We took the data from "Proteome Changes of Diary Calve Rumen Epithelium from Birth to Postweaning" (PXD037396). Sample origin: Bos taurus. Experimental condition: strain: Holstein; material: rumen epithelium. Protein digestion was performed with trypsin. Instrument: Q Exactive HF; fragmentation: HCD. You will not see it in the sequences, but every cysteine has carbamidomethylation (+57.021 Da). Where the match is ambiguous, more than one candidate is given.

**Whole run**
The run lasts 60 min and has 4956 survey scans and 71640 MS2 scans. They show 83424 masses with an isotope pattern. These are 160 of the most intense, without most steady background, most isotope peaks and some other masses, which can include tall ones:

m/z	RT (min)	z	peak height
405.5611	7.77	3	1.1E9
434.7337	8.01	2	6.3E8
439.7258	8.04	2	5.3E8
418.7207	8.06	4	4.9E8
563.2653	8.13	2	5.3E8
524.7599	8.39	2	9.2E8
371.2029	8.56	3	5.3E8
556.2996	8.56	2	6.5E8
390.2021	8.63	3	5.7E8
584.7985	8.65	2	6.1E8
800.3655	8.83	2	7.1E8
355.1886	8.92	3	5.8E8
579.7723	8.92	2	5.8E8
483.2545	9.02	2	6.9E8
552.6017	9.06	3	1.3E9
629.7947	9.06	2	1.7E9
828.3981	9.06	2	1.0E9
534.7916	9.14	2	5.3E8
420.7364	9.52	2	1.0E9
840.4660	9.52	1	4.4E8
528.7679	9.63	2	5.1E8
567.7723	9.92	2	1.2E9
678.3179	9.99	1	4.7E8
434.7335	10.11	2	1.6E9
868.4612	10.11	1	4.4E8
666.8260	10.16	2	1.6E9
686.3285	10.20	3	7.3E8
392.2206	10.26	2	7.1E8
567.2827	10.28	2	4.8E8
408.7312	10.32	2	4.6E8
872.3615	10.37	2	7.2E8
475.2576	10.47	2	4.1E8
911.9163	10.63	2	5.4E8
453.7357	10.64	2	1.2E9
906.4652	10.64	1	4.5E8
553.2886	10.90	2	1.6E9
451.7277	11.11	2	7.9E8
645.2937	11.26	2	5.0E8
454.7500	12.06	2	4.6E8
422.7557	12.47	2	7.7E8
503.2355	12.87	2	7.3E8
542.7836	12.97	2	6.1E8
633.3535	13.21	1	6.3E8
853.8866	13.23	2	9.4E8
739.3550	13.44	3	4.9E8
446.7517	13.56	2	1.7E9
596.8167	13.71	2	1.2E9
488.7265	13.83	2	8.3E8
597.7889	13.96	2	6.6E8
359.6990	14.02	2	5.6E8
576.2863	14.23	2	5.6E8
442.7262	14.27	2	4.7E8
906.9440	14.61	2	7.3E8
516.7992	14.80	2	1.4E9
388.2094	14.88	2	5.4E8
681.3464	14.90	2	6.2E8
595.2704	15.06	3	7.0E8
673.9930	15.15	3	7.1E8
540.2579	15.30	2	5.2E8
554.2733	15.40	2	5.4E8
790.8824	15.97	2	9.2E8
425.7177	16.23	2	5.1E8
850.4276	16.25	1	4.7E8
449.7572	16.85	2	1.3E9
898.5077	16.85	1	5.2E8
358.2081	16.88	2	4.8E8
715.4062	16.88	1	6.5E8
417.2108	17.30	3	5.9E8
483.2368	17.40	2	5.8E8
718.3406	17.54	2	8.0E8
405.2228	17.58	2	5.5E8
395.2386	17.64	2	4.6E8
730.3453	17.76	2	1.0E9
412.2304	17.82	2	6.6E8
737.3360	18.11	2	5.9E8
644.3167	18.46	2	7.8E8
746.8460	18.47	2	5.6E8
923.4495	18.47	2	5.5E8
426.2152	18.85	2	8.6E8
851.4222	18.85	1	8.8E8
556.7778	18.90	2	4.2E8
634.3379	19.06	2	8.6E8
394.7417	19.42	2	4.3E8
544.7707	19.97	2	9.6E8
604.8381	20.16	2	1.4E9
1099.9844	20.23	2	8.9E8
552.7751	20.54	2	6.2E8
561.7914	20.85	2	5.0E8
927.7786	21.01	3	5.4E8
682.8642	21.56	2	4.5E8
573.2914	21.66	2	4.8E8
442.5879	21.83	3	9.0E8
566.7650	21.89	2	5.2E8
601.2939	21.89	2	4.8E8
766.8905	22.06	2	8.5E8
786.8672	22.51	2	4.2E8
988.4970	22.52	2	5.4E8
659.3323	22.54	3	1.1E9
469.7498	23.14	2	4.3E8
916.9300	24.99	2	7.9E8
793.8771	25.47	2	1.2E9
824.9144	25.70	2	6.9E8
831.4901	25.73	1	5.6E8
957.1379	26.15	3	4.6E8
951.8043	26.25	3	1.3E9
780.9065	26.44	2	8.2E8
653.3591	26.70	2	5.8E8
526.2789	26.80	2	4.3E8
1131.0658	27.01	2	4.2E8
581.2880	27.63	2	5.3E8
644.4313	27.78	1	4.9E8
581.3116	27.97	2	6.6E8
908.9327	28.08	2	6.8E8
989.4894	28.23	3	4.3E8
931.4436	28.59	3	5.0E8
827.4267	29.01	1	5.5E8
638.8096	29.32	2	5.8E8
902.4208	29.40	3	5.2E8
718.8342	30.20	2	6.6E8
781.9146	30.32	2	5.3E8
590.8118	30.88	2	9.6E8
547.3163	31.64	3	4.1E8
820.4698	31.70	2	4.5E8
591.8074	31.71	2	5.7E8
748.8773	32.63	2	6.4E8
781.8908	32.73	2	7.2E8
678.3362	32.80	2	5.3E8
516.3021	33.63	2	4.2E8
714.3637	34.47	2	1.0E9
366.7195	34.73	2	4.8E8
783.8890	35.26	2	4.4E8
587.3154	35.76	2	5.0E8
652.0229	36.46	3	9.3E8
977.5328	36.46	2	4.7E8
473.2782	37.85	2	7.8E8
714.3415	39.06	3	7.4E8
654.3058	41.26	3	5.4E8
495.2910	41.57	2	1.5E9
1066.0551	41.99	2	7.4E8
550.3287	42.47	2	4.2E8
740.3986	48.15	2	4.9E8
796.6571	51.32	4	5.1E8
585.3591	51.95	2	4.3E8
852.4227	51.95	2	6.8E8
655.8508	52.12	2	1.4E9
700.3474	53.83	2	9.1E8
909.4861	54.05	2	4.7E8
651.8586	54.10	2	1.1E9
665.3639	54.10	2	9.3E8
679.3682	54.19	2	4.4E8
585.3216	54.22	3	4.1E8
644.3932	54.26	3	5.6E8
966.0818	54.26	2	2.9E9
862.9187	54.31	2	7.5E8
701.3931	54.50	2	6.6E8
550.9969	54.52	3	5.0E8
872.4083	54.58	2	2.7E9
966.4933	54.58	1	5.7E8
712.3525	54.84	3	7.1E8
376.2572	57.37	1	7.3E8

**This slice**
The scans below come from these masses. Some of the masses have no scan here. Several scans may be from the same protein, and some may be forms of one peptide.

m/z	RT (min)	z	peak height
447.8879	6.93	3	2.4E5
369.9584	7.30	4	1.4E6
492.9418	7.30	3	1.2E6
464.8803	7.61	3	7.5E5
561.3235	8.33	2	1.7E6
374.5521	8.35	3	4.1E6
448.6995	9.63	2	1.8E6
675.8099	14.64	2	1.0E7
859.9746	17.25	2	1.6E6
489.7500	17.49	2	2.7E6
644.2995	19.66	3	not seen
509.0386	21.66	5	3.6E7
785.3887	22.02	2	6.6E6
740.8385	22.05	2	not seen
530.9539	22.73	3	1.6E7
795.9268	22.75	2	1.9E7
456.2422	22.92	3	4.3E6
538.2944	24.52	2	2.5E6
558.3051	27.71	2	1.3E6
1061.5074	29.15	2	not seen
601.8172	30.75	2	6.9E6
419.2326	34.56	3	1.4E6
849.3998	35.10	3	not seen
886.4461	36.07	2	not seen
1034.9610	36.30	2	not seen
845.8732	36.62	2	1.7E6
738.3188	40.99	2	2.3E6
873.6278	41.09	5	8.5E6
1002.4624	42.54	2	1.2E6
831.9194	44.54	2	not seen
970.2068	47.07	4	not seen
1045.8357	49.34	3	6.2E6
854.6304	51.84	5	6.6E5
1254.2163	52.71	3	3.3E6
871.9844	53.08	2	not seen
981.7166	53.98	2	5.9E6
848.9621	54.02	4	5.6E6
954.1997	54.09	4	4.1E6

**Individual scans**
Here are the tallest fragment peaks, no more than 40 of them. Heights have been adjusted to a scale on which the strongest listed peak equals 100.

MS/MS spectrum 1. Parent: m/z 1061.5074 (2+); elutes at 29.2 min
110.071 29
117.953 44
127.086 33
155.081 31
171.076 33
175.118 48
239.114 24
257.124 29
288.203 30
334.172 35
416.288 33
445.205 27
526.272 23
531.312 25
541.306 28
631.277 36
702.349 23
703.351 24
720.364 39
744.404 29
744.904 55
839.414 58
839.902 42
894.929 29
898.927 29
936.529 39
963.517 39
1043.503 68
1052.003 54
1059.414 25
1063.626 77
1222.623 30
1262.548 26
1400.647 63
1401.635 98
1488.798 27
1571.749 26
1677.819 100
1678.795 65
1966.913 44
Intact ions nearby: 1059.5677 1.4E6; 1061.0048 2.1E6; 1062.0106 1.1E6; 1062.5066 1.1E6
Ranked matches:
#1 TSQQPLEQCDFKEN[Deamidated]GLVK [tentative, 55%]
From: Cathelicidin-2 (CATHL2, P19660), if the peptide is right
Fragment ions:
416.288	y4
531.312	y5
1677.819	y14
839.414	y14^2+
445.205	b4
894.929	y15-NH3^2+
171.076	b2-H2O

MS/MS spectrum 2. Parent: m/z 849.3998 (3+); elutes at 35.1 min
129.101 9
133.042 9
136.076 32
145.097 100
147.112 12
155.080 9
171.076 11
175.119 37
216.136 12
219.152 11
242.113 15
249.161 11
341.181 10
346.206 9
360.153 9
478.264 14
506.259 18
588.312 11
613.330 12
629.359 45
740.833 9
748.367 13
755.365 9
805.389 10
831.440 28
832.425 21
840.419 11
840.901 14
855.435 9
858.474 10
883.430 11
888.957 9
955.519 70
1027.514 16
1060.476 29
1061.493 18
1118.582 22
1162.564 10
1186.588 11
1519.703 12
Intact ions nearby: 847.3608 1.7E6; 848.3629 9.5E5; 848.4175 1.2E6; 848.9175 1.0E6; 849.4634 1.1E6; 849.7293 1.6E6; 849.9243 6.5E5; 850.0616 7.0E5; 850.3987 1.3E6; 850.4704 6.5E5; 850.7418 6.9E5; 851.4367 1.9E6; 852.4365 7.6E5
Ranked matches:
#1 DFFTEQNLSYSEEPIMEIPGAK picked at isotope +1 [tentative, 60%]
From: Thiopurine S-methyltransferase (TPMT, Q17QQ2), if the peptide is right
Fragment ions:
147.112	y1
858.474	y8
955.519	y9
478.264	y9^2+
832.425	y15^2+
129.101	y1-H2O
136.076	Y immonium

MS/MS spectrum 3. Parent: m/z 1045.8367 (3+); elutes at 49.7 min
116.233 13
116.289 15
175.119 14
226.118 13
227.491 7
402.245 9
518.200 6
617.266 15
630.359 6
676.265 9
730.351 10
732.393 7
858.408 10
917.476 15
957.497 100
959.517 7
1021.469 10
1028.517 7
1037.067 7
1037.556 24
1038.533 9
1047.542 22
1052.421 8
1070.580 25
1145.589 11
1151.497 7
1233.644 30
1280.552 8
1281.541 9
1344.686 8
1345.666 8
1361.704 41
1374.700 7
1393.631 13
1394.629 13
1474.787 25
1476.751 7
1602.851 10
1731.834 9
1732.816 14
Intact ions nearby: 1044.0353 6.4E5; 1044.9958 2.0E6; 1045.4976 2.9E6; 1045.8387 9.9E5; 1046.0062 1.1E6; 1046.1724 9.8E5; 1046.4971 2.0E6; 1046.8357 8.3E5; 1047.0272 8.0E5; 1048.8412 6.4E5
Ranked matches:
#1 EAMCPGVTGEDSSLLLTTQVEGQTTNLQR [tentative, 60%]
From: Junction plakoglobin (JUP, Q8SPJ1), if the peptide is right
Fragment ions:
175.119	y1
732.393	y6
917.476	y8
1145.589	y10
1374.700	y12
1028.517	y9-H2O

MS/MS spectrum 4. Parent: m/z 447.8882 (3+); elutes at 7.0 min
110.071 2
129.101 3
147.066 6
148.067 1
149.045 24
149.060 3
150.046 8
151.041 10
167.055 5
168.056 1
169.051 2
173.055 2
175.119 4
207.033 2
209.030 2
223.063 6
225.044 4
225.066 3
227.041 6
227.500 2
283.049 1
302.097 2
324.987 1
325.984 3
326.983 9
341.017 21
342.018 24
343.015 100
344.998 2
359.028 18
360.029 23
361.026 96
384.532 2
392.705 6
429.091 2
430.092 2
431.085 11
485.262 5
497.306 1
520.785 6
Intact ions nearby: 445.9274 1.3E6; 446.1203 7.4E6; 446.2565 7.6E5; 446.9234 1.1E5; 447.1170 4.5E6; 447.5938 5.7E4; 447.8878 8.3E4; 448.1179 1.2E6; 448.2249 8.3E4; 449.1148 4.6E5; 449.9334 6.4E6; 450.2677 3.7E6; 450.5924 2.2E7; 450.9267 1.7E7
Ranked matches: no reliable match

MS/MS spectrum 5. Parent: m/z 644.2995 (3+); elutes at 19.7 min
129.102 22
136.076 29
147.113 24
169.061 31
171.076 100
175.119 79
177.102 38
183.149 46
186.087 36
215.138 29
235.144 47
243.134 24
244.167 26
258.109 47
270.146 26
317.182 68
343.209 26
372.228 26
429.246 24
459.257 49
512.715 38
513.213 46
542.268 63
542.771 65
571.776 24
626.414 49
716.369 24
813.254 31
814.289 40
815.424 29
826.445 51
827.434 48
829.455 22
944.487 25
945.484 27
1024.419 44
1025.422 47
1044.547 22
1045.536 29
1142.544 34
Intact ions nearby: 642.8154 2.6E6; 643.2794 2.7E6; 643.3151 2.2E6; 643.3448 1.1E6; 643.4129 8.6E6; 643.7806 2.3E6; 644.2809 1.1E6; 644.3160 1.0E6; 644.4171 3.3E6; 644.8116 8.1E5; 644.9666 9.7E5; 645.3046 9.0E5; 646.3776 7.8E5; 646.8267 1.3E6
Ranked matches: no confident match

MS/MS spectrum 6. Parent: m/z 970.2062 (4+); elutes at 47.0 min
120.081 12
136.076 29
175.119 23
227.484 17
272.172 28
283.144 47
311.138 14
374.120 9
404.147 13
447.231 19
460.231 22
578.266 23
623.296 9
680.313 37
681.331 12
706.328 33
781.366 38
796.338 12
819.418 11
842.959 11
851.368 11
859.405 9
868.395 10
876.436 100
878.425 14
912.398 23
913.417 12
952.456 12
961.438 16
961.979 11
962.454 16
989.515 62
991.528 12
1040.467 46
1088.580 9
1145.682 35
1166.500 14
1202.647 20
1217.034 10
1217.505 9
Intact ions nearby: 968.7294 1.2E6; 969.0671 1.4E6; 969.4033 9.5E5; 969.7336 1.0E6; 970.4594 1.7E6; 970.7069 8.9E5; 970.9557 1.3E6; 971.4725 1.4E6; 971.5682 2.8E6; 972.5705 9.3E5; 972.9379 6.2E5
Ranked matches:
#1 YFSDNQLQEGKN[Deamidated]VIGLQMGTNRGASQAGMTGYGMPR [doubtful, 25%]
#2 YFSDNQLQEGKNVIGLQMGTN[Deamidated]RGASQAGMTGYGMPR [doubtful, 20%]
#3 YFSDNQLQEGKNVIGLQMGTNRGASQAGMTGYGMPR picked at isotope +1 [doubtful, 15%]
#4 YFSDN[Deamidated]QLQEGKNVIGLQMGTNRGASQAGMTGYGMPR [doubtful, 10%]
Deamidation and a 13C precursor both add about 1 Da.
From: Transgelin-2 (TAGLN2, Q5E9F5), if the peptide is right
Fragment ions for the first candidate:
175.119	y1
272.172	y2
460.231	y4
623.296	y5
680.313	y6
781.366	y7
912.398	y8
1040.467	y10
311.138	b2
868.395	b7
851.368	b7-NH3
283.144	a2
120.081	F immonium
136.076	Y immonium

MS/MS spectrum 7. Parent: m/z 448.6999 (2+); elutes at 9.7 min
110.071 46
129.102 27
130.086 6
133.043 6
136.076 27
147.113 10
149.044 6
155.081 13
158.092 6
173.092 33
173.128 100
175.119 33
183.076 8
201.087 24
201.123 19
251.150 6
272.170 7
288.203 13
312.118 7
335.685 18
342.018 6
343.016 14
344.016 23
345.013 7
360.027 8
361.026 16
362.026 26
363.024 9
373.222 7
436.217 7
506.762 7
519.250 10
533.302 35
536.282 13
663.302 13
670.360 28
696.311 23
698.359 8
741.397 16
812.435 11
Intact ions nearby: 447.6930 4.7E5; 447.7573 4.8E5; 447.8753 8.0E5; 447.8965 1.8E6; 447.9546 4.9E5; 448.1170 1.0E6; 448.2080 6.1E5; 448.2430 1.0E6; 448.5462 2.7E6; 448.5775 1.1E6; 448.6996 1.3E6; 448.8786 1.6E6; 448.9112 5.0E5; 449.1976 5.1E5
Ranked matches:
#1 AECYTPR [confident, 99%]
From: Sodium/glucose cotransporter 1 (SLC5A1, F1MD24)
Fragment ions:
175.119	y1
272.170	y2
373.222	y3
536.282	y4
696.311	y5
201.087	b2
158.092	y1-NH3
519.250	y4-NH3
183.076	b2-H2O
173.092	a2
133.043	C(cam) immonium
136.076	Y immonium

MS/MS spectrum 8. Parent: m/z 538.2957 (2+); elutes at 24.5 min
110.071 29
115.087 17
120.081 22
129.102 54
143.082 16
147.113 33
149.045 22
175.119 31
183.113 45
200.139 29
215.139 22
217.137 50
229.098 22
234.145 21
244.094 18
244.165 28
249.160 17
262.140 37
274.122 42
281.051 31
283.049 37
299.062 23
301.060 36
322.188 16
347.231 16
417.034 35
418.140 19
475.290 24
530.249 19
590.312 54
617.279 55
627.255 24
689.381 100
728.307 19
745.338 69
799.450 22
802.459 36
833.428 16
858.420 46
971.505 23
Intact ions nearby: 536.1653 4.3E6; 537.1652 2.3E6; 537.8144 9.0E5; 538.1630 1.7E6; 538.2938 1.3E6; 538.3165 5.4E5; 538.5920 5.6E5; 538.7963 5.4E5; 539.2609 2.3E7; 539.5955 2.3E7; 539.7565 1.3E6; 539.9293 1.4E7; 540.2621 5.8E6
Ranked matches:
#1 AAMIVN[Deamidated]QLSK [fairly confident, 95%]
From: Junction plakoglobin (JUP, Q8SPJ1)
Fragment ions:
147.113	y1
234.145	y2
347.231	y3
475.290	y4
590.312	y5
689.381	y6
802.459	y7
143.082	b2
274.122	b3
129.102	y1-H2O
115.087	a2

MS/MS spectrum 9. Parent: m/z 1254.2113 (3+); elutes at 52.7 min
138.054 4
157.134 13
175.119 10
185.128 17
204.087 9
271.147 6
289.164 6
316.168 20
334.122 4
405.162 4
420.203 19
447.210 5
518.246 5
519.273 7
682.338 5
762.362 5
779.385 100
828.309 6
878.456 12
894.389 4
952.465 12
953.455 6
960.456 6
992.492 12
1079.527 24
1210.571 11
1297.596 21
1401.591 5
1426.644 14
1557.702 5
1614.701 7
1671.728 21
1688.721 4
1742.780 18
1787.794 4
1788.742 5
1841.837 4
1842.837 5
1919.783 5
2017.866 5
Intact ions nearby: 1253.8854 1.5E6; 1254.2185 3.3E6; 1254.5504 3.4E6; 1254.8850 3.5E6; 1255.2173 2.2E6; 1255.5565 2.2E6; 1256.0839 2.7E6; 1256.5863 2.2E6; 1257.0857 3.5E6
Ranked matches:
#1 AIMMASQNLMCGHQDVMVAGGMESMSNVPYVMNR picked at isotope +1 [fairly confident, 85%]
From: Acetyl-CoA acetyltransferase, mitochondrial (ACAT1, Q29RZ0)
Fragment ions:
175.119	y1
289.164	y2
420.203	y3
519.273	y4
682.338	y5
779.385	y6
878.456	y7
992.492	y8
1079.527	y9
1210.571	y10
1297.596	y11
1426.644	y12
1557.702	y13
1614.701	y14
1671.728	y15
1742.780	y16
1841.837	y17
185.128	b2
316.168	b3
447.210	b4
518.246	b5
960.456	b9
1688.721	b15
1787.794	b16
894.389	b16^2+
2017.866	b18
762.362	y6-NH3
157.134	a2
334.122	internal MMA
405.162	internal LMC
1842.837	y17 iso1

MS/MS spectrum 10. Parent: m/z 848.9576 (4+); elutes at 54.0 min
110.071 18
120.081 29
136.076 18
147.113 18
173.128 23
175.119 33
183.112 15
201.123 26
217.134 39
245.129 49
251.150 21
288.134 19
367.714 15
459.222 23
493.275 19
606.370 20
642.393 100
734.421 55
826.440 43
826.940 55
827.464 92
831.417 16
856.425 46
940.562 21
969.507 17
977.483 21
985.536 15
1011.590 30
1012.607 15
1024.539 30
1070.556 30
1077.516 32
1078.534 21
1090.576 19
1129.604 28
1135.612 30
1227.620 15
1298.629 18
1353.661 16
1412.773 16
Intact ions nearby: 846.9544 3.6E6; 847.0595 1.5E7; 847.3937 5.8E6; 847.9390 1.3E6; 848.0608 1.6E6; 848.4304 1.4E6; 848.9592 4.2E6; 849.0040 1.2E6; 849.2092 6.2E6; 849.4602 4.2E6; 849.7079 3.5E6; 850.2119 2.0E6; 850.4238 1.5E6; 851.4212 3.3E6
Ranked matches:
#1 HLLELQLSSNPLGDAGVHVLCQALGQPGTVLR [fairly confident, 90%]
From: Ribonuclease inhibitor (RNH1, A0AAA9SSX1)
Fragment ions:
175.119	y1
642.393	y6
827.464	y8
940.562	y9
1011.590	y10
1412.773	y13
1024.539	y20^2+
1129.604	y22^2+
251.150	b2
493.275	b4
606.370	b5
734.421	b6
367.714	b6^2+
1135.612	b10
173.128	internal LS-CO
183.112	internal LS-H2O
201.123	internal LS
110.071	H immonium

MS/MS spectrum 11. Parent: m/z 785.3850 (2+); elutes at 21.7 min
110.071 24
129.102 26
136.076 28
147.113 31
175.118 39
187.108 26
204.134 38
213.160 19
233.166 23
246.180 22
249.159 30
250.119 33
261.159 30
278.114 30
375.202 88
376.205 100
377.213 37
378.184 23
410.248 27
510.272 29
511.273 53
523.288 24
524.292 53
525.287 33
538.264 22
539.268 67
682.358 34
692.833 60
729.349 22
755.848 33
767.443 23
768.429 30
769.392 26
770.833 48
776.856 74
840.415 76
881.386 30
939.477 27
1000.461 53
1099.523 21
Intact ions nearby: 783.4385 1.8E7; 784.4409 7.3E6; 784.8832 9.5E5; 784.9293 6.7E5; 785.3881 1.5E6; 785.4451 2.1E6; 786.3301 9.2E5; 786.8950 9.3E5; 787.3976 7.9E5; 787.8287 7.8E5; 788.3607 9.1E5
Ranked matches:
#1 VLEEVCASPQGPGAR [fairly confident, 90%]
From: Ribosomal RNA processing 12 homolog (RRP12, A0A3Q1M070)
Fragment ions:
175.118	y1
682.358	y7
769.392	y8
1000.461	y10
1099.523	y11
213.160	b2

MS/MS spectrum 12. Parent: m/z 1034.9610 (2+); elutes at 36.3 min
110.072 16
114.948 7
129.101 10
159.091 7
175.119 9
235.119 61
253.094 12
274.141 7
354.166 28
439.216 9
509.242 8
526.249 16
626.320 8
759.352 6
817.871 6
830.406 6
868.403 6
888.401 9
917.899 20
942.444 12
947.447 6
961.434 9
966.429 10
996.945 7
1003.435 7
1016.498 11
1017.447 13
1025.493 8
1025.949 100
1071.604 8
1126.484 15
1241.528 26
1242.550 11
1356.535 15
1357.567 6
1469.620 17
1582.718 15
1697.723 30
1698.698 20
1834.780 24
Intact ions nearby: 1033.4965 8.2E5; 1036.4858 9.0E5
Ranked matches:
#1 HPHDIIDDINSGAVECPAS plus a sodium ion in place of a proton (+21.982 Da), site not determined [fairly confident, 90%]
From: Large ribosomal subunit protein uL11 (RPL12, P61284)
Fragment ions:
274.141	y3
1126.484	y11
1356.535	y13
1469.620	y14
1582.718	y15
1697.723	y16
1834.780	y17
917.899	y17^2+
966.429	y18^2+
235.119	b2
354.166	b3-H2O
1025.949	parent-H2O^2+
253.094	internal HD
110.072	H immonium

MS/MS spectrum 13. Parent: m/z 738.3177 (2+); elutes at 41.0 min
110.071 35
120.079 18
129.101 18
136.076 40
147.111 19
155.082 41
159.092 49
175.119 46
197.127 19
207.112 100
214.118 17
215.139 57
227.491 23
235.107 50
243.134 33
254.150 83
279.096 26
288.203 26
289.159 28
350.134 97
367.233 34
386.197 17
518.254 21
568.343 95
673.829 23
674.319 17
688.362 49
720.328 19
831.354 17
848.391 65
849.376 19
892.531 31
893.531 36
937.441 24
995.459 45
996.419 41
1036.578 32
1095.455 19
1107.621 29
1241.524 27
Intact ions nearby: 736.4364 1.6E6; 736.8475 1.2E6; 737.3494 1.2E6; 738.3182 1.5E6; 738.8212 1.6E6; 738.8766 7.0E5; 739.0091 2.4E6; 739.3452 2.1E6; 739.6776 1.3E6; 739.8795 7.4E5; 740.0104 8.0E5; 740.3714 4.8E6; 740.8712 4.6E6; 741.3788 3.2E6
Ranked matches:
#1 AYDMFCGLDQQK [confident, 99%]
From: Sodium/glucose cotransporter 1 (SLC5A1, F1MD24)
Fragment ions:
147.111	y1
518.254	y4
688.362	y6
848.391	y7
995.459	y8
1241.524	y10
235.107	b2
350.134	b3
129.101	y1-H2O
207.112	a2
120.079	F immonium
136.076	Y immonium

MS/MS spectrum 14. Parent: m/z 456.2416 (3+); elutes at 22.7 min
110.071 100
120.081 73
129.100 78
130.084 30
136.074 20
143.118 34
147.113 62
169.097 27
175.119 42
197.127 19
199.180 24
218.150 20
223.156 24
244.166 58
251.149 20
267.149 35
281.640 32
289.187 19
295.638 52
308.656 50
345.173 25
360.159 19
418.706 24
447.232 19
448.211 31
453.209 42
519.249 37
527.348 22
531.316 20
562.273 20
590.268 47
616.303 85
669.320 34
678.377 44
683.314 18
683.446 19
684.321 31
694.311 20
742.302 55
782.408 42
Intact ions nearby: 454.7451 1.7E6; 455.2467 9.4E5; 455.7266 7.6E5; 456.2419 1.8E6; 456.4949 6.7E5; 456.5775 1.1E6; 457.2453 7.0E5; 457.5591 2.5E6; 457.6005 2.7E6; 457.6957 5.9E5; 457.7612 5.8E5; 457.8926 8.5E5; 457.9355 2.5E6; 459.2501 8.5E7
Ranked matches:
#1 HISDHVFLEAAK [confident, 99%]
From: Malic enzyme (ME2, A0A3Q1MWG7)
Fragment ions:
147.113	y1
218.150	y2
289.187	y3
531.316	y5
678.377	y6
251.149	b2
453.209	b4
590.268	b5
295.638	b5^2+
345.173	b6^2+
418.706	b7^2+
130.084	y1-NH3
223.156	a2
562.273	a5
110.071	H immonium
120.081	F immonium

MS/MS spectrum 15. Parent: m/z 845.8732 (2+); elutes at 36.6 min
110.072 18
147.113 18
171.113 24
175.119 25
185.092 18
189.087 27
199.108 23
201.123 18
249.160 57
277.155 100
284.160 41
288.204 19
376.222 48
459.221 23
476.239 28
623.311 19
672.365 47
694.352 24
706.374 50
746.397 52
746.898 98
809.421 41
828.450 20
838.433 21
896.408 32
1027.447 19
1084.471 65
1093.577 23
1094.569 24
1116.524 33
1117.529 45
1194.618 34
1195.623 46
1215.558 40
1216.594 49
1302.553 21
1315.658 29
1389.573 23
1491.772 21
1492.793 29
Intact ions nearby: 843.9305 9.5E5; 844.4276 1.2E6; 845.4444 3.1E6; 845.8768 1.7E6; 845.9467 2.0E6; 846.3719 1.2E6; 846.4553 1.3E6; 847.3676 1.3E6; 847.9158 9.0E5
Ranked matches:
#1 STLSSMGMSDAFNQSK [confident, 99%]
From: Serpin B10 (SERPINB10, A5PJK0)
Fragment ions:
147.113	y1
623.311	y5
694.352	y6
896.408	y8
1027.447	y9
1084.471	y10
1302.553	y12
1389.573	y13
189.087	b2
476.239	b5
459.221	y4-NH3
284.160	b3-H2O

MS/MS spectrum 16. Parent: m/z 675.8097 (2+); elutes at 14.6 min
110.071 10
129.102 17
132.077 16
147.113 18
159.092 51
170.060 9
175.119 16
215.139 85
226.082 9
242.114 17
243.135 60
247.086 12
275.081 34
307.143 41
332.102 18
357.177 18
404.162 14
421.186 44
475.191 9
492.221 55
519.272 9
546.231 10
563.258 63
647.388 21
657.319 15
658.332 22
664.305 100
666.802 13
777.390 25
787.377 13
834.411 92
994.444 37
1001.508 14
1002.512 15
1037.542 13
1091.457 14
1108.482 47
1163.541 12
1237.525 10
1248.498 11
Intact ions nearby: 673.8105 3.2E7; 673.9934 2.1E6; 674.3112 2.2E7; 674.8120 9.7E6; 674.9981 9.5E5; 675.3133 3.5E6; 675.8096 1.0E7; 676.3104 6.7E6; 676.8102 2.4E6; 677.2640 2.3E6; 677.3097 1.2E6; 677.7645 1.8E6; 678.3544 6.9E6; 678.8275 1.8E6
Ranked matches:
#1 LENCGLTAANCK [confident, 99%]
From: Ribonuclease inhibitor (RNH1, A0AAA9SSX1)
Fragment ions:
147.113	y1
307.143	y2
421.186	y3
492.221	y4
563.258	y5
664.305	y6
777.390	y7
834.411	y8
994.444	y9
1108.482	y10
1237.525	y11
243.135	b2
357.177	b3
129.102	y1-H2O
404.162	y3-NH3
475.191	y4-NH3
546.231	y5-NH3
1091.457	y10-NH3
215.139	a2
666.802	parent-H2O^2+
247.086	internal NC-CO
275.081	internal NC
332.102	internal NCG

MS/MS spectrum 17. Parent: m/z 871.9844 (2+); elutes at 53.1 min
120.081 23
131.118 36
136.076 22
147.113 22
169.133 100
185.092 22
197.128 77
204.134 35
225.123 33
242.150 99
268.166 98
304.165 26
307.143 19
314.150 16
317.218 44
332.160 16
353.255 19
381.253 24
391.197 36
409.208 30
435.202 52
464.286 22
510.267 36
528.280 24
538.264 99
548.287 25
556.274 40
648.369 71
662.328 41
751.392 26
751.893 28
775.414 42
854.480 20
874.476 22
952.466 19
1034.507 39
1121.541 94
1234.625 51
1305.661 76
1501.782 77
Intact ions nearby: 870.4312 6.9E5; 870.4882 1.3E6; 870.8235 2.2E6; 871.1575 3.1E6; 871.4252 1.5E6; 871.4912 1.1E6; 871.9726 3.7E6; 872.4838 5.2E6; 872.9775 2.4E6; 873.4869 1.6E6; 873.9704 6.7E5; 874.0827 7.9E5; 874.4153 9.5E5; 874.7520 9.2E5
Ranked matches:
#1 PVALSCVLNIGACKLK [tentative, 50%]
From: Peptidyl-prolyl cis-trans isomerase D (PPID, P26882), if the peptide is right
Fragment ions:
147.113	y1
197.128	b2
268.166	b3
381.253	b4
169.133	a2
353.255	a4

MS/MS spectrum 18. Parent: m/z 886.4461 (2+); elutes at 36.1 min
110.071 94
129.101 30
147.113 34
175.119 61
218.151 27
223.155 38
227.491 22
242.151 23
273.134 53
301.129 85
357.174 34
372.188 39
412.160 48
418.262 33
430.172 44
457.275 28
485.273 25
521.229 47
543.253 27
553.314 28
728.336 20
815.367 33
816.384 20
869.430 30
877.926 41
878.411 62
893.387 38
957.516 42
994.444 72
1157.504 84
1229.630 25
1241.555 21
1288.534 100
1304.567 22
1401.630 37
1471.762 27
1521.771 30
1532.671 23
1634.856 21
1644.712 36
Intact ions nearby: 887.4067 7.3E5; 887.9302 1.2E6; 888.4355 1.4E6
Ranked matches:
#1 HYEIANSPEEAISLAK [confident, 99%]
From: 14-3-3 protein sigma (SFN, Q0VC36)
Fragment ions:
147.113	y1
218.151	y2
418.262	y4
957.516	y9
1229.630	y12
1471.762	y14
1634.856	y15
301.129	b2
430.172	b3
543.253	b4
728.336	b6
815.367	b7
521.229	b9^2+
1241.555	b11
129.101	y1-H2O
412.160	b3-H2O
273.134	a2
877.926	parent-NH3^2+
110.071	H immonium

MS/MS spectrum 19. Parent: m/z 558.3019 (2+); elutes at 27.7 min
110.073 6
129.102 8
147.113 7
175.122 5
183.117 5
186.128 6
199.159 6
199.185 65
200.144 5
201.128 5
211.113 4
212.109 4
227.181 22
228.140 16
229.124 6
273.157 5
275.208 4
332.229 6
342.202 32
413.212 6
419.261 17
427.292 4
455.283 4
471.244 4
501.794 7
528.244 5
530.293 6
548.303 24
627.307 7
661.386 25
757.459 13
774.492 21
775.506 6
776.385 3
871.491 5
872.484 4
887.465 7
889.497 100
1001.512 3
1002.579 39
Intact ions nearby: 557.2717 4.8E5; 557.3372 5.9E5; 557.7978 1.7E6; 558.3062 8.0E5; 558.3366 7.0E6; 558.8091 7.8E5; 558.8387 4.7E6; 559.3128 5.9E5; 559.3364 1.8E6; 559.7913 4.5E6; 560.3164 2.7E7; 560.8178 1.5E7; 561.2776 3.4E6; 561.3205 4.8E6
Ranked matches:
#1 LNLFVDHEK picked at isotope +1 [fairly confident, 90%]
From: Isopentenyl-diphosphate Delta-isomerase 1 (IDI1, Q1LZ95)
Fragment ions:
147.113	y1
413.212	y3
528.244	y4
627.307	y5
887.465	y7
1001.512	y8
129.102	y1-H2O
110.073	H immonium

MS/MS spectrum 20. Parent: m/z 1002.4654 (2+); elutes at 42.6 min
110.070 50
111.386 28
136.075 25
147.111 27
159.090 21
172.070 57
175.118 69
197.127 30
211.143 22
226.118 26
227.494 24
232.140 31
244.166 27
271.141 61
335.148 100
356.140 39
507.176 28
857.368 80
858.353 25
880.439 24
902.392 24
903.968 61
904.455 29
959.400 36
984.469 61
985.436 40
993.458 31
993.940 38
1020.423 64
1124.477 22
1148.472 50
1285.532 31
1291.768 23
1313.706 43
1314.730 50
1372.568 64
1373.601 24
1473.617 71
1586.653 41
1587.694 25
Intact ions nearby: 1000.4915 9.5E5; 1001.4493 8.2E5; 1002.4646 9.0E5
Ranked matches:
#1 GNVFLTSHQYPFYDCR [fairly confident, 90%]
From: Plexin-B2 (PLXNB2, G3X755)
Fragment ions:
175.118	y1
335.148	y2
857.368	y6
1020.423	y7
1148.472	y8
1285.532	y9
1372.568	y10
1473.617	y11
172.070	b2
271.141	b3
993.458	parent-H2O^2+
993.940	parent-NH3^2+
110.070	H immonium
136.075	Y immonium

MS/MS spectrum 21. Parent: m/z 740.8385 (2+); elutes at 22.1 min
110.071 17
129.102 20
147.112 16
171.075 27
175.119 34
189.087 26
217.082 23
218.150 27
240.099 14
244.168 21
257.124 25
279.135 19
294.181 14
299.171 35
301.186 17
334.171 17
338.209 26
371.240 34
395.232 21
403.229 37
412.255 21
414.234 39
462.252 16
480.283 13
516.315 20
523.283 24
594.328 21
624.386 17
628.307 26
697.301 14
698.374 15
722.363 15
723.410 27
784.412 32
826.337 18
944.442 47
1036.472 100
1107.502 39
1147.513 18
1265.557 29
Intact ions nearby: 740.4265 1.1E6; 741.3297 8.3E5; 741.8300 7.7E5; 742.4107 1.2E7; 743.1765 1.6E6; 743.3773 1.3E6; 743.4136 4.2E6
Ranked matches:
#1 TSQQPLEQCDFK [confident, 99%]
From: Cathelicidin-2 (CATHL2, P19660)
Fragment ions:
147.112	y1
294.181	y2
697.301	y5
826.337	y6
1036.472	y8
189.087	b2
129.102	y1-H2O
1147.513	y9-NH3
171.075	b2-H2O
Looks chimeric with: SEGTYCCGPVPVR (2+, m/z 741.33): y1 175.119, b2 217.082, y3 371.240, y6 624.386, y7 784.412, y8 944.442, y9 1107.502

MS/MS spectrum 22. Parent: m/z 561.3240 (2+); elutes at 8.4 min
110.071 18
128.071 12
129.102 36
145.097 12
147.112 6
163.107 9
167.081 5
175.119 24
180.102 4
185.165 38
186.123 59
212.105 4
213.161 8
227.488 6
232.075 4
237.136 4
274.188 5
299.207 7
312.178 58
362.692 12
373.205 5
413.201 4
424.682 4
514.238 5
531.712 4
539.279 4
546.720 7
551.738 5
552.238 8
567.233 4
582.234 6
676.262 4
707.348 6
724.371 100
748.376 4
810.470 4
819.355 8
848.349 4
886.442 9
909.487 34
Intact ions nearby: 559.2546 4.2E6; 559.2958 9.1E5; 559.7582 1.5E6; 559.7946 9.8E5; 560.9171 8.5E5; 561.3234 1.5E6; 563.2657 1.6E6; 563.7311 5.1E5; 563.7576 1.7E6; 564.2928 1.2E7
Ranked matches:
#1 VIGKPISDHR [confident, 98%]
From: Malic enzyme (ME2, A0A3Q1MWG7)
Fragment ions:
175.119	y1
312.178	y2
514.238	y4
724.371	y6
362.692	y6^2+
909.487	y8
213.161	b2
810.470	b8
707.348	y6-NH3
185.165	a2
186.123	internal GK
299.207	internal IGK
413.201	internal PISD
110.071	H immonium

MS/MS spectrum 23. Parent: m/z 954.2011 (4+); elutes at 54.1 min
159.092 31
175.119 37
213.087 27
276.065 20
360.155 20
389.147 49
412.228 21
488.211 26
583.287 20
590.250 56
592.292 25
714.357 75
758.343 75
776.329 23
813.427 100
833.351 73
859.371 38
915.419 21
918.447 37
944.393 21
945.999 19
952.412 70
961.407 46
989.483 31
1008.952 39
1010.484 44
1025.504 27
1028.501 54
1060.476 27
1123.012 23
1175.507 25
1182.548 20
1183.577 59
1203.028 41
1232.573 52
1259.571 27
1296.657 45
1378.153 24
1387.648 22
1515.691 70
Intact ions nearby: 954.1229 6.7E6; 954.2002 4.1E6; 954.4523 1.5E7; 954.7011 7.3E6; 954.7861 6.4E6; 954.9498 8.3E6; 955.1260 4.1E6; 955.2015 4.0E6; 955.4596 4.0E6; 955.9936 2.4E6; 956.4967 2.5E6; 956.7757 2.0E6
Ranked matches:
#1 IMRPTDVPDTGLLCDLLWSDPDKDVQGWGENDR [confident, 99%]
From: Serine/threonine-protein phosphatase PP1-beta catalytic subunit (PPP1CB, Q3SWW9)
Fragment ions:
175.119	y1
590.250	y5
776.329	y6
833.351	y7
961.407	y8
1060.476	y9
1175.507	y10
1515.691	y13
758.343	y13^2+
859.371	y15^2+
952.412	y16^2+
1008.952	y17^2+
1123.012	y19^2+
1203.028	y20^2+
1259.571	y21^2+
714.357	b6
813.427	b7
1025.504	b9
1183.577	b11
592.292	b11^2+
1296.657	b12
944.393	y8-NH3
583.287	b11-H2O^2+
213.087	internal PD
276.065	internal CD
389.147	internal LCD
159.092	W immonium

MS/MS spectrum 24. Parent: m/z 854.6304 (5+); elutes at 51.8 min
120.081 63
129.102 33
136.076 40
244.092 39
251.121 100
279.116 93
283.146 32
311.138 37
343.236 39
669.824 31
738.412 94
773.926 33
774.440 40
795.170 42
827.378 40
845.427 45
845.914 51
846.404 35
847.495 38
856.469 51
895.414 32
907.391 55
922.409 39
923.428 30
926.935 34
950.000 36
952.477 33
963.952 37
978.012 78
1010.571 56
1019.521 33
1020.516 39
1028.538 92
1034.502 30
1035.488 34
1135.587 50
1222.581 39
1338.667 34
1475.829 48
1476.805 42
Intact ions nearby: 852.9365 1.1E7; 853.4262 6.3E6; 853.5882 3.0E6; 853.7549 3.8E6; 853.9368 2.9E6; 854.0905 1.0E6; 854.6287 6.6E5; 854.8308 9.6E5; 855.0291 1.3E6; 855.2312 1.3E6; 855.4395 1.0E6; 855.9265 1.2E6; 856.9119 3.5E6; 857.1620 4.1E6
Ranked matches:
#1 MFILDKVEGDTCSLNEFTITGSTYAPIGEIHKDDKPVK [tentative, 60%]
From: Calcium-transporting ATPase (ATP2A2, A0AAA9T933), if the peptide is right
Fragment ions:
343.236	y3
1475.829	y13
738.412	y13^2+
773.926	y14^2+
978.012	y18^2+
1028.538	y19^2+
1135.587	y21^2+
279.116	b2
926.935	b16^2+
129.102	y1-H2O
1019.521	y19-H2O^2+
251.121	a2
244.092	internal NE
120.081	F immonium
136.076	Y immonium

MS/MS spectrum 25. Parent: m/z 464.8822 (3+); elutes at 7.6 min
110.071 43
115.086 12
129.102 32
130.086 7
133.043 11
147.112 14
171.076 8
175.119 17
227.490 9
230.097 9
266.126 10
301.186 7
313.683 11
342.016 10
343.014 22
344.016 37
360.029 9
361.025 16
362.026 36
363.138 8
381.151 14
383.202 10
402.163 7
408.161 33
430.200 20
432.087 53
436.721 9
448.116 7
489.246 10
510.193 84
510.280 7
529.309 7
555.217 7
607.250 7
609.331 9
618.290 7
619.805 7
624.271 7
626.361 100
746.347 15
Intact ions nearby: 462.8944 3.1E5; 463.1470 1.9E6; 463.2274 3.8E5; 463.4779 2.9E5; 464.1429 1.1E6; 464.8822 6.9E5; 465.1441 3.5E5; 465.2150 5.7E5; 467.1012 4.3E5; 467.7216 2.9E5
Ranked matches:
#1 HQDEPCPERPK [confident, 99%]
From: Centrosomal protein 170B (CEP170B, G3X6H0)
Fragment ions:
147.112	y1
529.309	y4
626.361	y5
313.683	y5^2+
266.126	b2
381.151	b3
510.193	b4
607.250	b5
129.102	y1-H2O
130.086	y1-NH3
609.331	y5-NH3
363.138	b3-H2O
383.202	internal PER
110.071	H immonium
133.043	C(cam) immonium

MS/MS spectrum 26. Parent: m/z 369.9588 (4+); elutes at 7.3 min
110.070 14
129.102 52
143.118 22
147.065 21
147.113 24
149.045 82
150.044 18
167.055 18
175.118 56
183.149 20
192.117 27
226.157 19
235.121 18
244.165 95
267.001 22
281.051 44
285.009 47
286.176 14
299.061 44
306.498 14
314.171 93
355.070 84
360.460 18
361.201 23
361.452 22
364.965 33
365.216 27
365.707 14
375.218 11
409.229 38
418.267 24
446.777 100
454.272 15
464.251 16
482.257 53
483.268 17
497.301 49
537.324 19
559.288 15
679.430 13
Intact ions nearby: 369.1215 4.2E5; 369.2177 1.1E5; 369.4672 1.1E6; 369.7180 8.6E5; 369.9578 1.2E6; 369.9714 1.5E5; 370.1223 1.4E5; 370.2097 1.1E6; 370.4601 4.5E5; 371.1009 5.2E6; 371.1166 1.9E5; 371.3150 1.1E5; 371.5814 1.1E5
Ranked matches:
#1 KVQEDKPHTAVPK [fairly confident, 90%]
From: Caldesmon 1 (CALD1, A0AAA9TRW0)
Fragment ions:
147.113	y1
244.165	y2
375.218	y7^2+
129.102	y1-H2O
226.157	y2-H2O
497.301	y5-H2O
559.288	b10-NH3^2+
365.707	parent-NH3^4+
110.070	H immonium

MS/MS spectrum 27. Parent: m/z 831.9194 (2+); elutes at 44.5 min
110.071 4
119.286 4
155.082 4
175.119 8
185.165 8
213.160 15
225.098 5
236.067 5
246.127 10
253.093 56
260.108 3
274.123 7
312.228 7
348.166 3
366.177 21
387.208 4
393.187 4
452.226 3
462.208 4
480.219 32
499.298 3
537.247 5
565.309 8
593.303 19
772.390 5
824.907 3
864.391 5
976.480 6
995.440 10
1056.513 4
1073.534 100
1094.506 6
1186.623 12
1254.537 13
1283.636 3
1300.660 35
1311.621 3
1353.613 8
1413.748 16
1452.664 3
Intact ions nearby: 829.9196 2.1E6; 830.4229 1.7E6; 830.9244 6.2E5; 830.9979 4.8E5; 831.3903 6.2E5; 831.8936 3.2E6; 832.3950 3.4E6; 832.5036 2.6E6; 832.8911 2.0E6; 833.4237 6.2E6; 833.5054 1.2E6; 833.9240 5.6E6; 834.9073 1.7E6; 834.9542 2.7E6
Ranked matches: no peptide assigned

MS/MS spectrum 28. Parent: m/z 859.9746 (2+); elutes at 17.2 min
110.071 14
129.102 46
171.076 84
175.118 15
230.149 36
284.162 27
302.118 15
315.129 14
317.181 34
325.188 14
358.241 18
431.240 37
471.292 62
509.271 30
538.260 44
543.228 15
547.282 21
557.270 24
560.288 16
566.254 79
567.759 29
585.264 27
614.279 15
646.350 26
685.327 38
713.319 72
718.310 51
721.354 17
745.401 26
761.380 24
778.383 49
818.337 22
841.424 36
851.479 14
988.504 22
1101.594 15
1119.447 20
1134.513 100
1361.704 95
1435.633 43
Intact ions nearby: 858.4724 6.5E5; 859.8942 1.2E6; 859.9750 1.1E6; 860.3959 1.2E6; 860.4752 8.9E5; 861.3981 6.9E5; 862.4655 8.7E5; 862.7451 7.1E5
Ranked matches:
#1 KTKPYIQVDVGGGQTK [fairly confident, 90%]
From: Endoplasmic reticulum chaperone BiP (HSPA5, Q0VCX2)
Fragment ions:
547.282	y6
646.350	y7
761.380	y8
988.504	y10
1101.594	y11
1361.704	y13
745.401	y14^2+
230.149	b2
358.241	b3
129.102	y1-H2O

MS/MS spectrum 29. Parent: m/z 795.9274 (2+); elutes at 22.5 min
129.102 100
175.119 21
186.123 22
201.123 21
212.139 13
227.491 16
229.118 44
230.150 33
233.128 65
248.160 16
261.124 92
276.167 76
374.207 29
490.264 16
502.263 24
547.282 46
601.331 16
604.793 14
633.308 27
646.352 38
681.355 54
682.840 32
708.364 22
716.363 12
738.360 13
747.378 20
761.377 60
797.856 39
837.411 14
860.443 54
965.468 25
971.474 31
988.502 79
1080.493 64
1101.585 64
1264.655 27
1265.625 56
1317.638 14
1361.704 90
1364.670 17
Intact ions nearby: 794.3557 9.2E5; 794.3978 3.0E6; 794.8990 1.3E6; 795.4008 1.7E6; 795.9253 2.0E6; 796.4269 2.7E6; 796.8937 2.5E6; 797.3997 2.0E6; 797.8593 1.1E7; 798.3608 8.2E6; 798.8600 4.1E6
Relative to scan 28, the neutral mass is about 128.09 Da lighter. Recurring here: that scan's y6, y7, y8, y10 and y13. Shifted by that mass, divided by the ion's charge: that scan's b3 to 230.150 (b2 here), y14^2+ to 681.355 (y13^2+ here).
Ranked matches:
#1 TKPYIQVDVGGGQTK [confident, 99%]
From: Endoplasmic reticulum chaperone BiP (HSPA5, Q0VCX2)
Fragment ions:
248.160	y2
547.282	y6
646.352	y7
761.377	y8
860.443	y9
988.502	y10
1264.655	y12
1361.704	y13
681.355	y13^2+
230.150	b2
490.264	b4
1101.585	b10
129.102	y1-H2O
971.474	y10-NH3
212.139	b2-H2O
233.128	internal PY-CO
261.124	internal PY
374.207	internal PYI
502.263	internal PYIQ
601.331	internal PYIQV
716.363	internal PYIQVD
Looks chimeric with: VEVGKDQEFAVDTR (2+, m/z 796.90): y1 175.119, b2 229.118, y2 276.167, y6 708.364, y7 837.411, y8 965.468, y9 1080.493, y12 1364.670

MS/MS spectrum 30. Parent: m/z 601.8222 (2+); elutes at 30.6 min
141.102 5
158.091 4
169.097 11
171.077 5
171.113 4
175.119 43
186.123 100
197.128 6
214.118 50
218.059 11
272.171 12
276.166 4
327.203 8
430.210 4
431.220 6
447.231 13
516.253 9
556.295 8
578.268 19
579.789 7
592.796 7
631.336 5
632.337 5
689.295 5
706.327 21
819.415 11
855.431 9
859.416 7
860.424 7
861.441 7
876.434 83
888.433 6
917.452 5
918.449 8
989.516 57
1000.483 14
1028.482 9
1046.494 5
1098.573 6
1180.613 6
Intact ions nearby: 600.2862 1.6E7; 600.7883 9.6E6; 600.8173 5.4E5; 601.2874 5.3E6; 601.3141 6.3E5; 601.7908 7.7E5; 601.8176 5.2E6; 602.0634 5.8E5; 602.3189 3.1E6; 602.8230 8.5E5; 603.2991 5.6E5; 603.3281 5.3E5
Ranked matches:
#1 NVIGLQMGTNR [confident, 99%]
From: Transgelin-2 (TAGLN2, Q5E9F5)
Fragment ions:
175.119	y1
447.231	y4
578.268	y5
706.327	y6
819.415	y7
876.434	y8
989.516	y9
214.118	b2
327.203	b3
158.091	y1-NH3
859.416	y8-NH3
186.123	a2
171.113	internal IG
430.210	internal GLQM
860.424	y8-NH3 iso1

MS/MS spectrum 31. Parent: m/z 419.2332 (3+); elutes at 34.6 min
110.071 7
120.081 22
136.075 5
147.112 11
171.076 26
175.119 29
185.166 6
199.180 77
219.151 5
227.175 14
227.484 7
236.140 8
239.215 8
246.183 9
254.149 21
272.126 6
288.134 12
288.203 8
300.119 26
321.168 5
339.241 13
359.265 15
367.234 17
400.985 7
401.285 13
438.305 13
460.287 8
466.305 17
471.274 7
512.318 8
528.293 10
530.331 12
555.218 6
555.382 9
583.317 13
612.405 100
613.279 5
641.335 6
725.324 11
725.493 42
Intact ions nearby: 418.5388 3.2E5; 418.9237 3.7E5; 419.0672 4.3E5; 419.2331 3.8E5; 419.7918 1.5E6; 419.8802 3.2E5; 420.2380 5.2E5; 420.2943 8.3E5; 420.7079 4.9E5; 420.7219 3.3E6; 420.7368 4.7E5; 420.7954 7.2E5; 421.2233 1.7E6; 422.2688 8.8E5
Ranked matches:
#1 TLHTCLELLR [fairly confident, 90%]
From: Double-strand break repair protein (MRE11, A0AAA9TNG2)
Fragment ions:
175.119	y1
288.203	y2
401.285	y3
530.331	y4
613.279	b5
512.318	y4-H2O
110.071	H immonium
Looks chimeric with: LLGPVLVK (2+, m/z 419.79): y1 147.112, b2 227.175, y2 246.183, y3 359.265, y5 555.382, y6 612.405, y7 725.493

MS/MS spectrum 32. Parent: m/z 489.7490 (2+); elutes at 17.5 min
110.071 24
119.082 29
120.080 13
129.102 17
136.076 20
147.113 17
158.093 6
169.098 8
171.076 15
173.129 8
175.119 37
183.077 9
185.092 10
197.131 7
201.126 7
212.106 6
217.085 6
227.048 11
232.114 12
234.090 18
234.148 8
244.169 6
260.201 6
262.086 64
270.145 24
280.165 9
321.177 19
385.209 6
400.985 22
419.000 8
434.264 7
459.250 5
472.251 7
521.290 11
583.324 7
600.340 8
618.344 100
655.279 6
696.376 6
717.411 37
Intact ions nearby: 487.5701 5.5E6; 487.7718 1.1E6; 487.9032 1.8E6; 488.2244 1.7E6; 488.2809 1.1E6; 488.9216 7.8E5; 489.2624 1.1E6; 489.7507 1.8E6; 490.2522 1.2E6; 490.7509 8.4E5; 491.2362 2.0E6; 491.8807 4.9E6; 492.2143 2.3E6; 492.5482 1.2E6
Ranked matches:
#1 TCVPSLSSK [confident, 99%]
From: Junction plakoglobin (JUP, Q8SPJ1)
Fragment ions:
147.113	y1
234.148	y2
321.177	y3
434.264	y4
521.290	y5
618.344	y6
717.411	y7
262.086	b2
129.102	y1-H2O
600.340	y6-H2O
234.090	a2
185.092	internal PS
385.209	internal PSLS

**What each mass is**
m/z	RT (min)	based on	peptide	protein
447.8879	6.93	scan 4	no label	-
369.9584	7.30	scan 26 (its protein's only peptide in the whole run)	KVQEDKPHTAVPK	CALD1 (rests on one peptide)
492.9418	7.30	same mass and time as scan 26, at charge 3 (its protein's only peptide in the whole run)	KVQEDKPHTAVPK	CALD1 (rests on one peptide)
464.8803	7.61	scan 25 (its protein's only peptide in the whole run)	HQDEPCPERPK	CEP170B (rests on one peptide)
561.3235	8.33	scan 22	VIGKPISDHR	ME2
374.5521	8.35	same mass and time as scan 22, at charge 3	VIGKPISDHR	ME2
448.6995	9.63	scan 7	AECYTPR	SLC5A1
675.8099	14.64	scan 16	LENCGLTAANCK	RNH1
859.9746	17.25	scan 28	KTKPYIQVDVGGGQTK	HSPA5
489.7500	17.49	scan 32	TCVPSLSSK	JUP
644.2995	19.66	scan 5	no label	-
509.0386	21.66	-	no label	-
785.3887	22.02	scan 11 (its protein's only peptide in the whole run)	VLEEVCASPQGPGAR	RRP12 (rests on one peptide)
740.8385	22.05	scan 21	TSQQPLEQCDFK	CATHL2
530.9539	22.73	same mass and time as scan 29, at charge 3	TKPYIQVDVGGGQTK	HSPA5
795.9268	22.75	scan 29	TKPYIQVDVGGGQTK	HSPA5
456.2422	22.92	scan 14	HISDHVFLEAAK	ME2
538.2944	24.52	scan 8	AAMIVN[Deamidated]QLSK	JUP
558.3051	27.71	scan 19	LNLFVDHEK picked at isotope +1	IDI1
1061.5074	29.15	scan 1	TSQQPLEQCDFKEN[Deamidated]GLVK (uncertain)	CATHL2, if the peptide is right
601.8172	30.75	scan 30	NVIGLQMGTNR	TAGLN2
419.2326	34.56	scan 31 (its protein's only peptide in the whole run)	TLHTCLELLR	MRE11 (rests on one peptide)
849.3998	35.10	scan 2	DFFTEQNLSYSEEPIMEIPGAK picked at isotope +1 (uncertain)	TPMT, if the peptide is right
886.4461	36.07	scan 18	HYEIANSPEEAISLAK	SFN
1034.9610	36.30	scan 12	HPHDIIDDINSGAVECPAS, carrying a sodium ion in place of a proton (+21.982 Da) at an undetermined site	RPL12
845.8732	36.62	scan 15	STLSSMGMSDAFNQSK	SERPINB10
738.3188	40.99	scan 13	AYDMFCGLDQQK	SLC5A1
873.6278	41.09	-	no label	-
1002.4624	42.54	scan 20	GNVFLTSHQYPFYDCR	PLXNB2
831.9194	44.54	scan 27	no label	-
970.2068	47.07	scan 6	YFSDNQLQEGKN[Deamidated]VIGLQMGTNRGASQAGMTGYGMPR (only a guess)	TAGLN2, if the peptide is right
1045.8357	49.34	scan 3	EAMCPGVTGEDSSLLLTTQVEGQTTNLQR (uncertain)	JUP, if the peptide is right
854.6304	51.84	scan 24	MFILDKVEGDTCSLNEFTITGSTYAPIGEIHKDDKPVK (uncertain)	ATP2A2, if the peptide is right
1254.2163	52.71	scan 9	AIMMASQNLMCGHQDVMVAGGMESMSNVPYVMNR picked at isotope +1	ACAT1
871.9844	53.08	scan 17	PVALSCVLNIGACKLK (uncertain)	PPID, if the peptide is right
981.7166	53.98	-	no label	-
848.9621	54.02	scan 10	HLLELQLSSNPLGDAGVHVLCQALGQPGTVLR	RNH1
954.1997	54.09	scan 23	IMRPTDVPDTGLLCDLLWSDPDKDVQGWGENDR	PPP1CB

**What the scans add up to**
- Scans 7 and 13: 2 peptides of Sodium/glucose cotransporter 1 (SLC5A1, F1MD24). These scans cover residues 253-259 and 605-616 of its 664 residues.
- Scans 8 and 32: 2 peptides of Junction plakoglobin (JUP, Q8SPJ1). These scans cover residues 32-40 and 162-171 of its 745 residues. Scan 3 may belong here too.
- Scans 10 and 16: 2 peptides of Ribonuclease inhibitor (RNH1, A0AAA9SSX1). These scans cover residues 275-286 and 411-442 of its 530 residues.
- Scans 14 and 22: 2 peptides of Malic enzyme (ME2, A0A3Q1MWG7). These scans cover residues 334-343 and 522-533 of its 621 residues.
- Scans 28 and 29: 2 peptides of Endoplasmic reticulum chaperone BiP (HSPA5, Q0VCX2). These scans cover residues 124-139 of its 655 residues.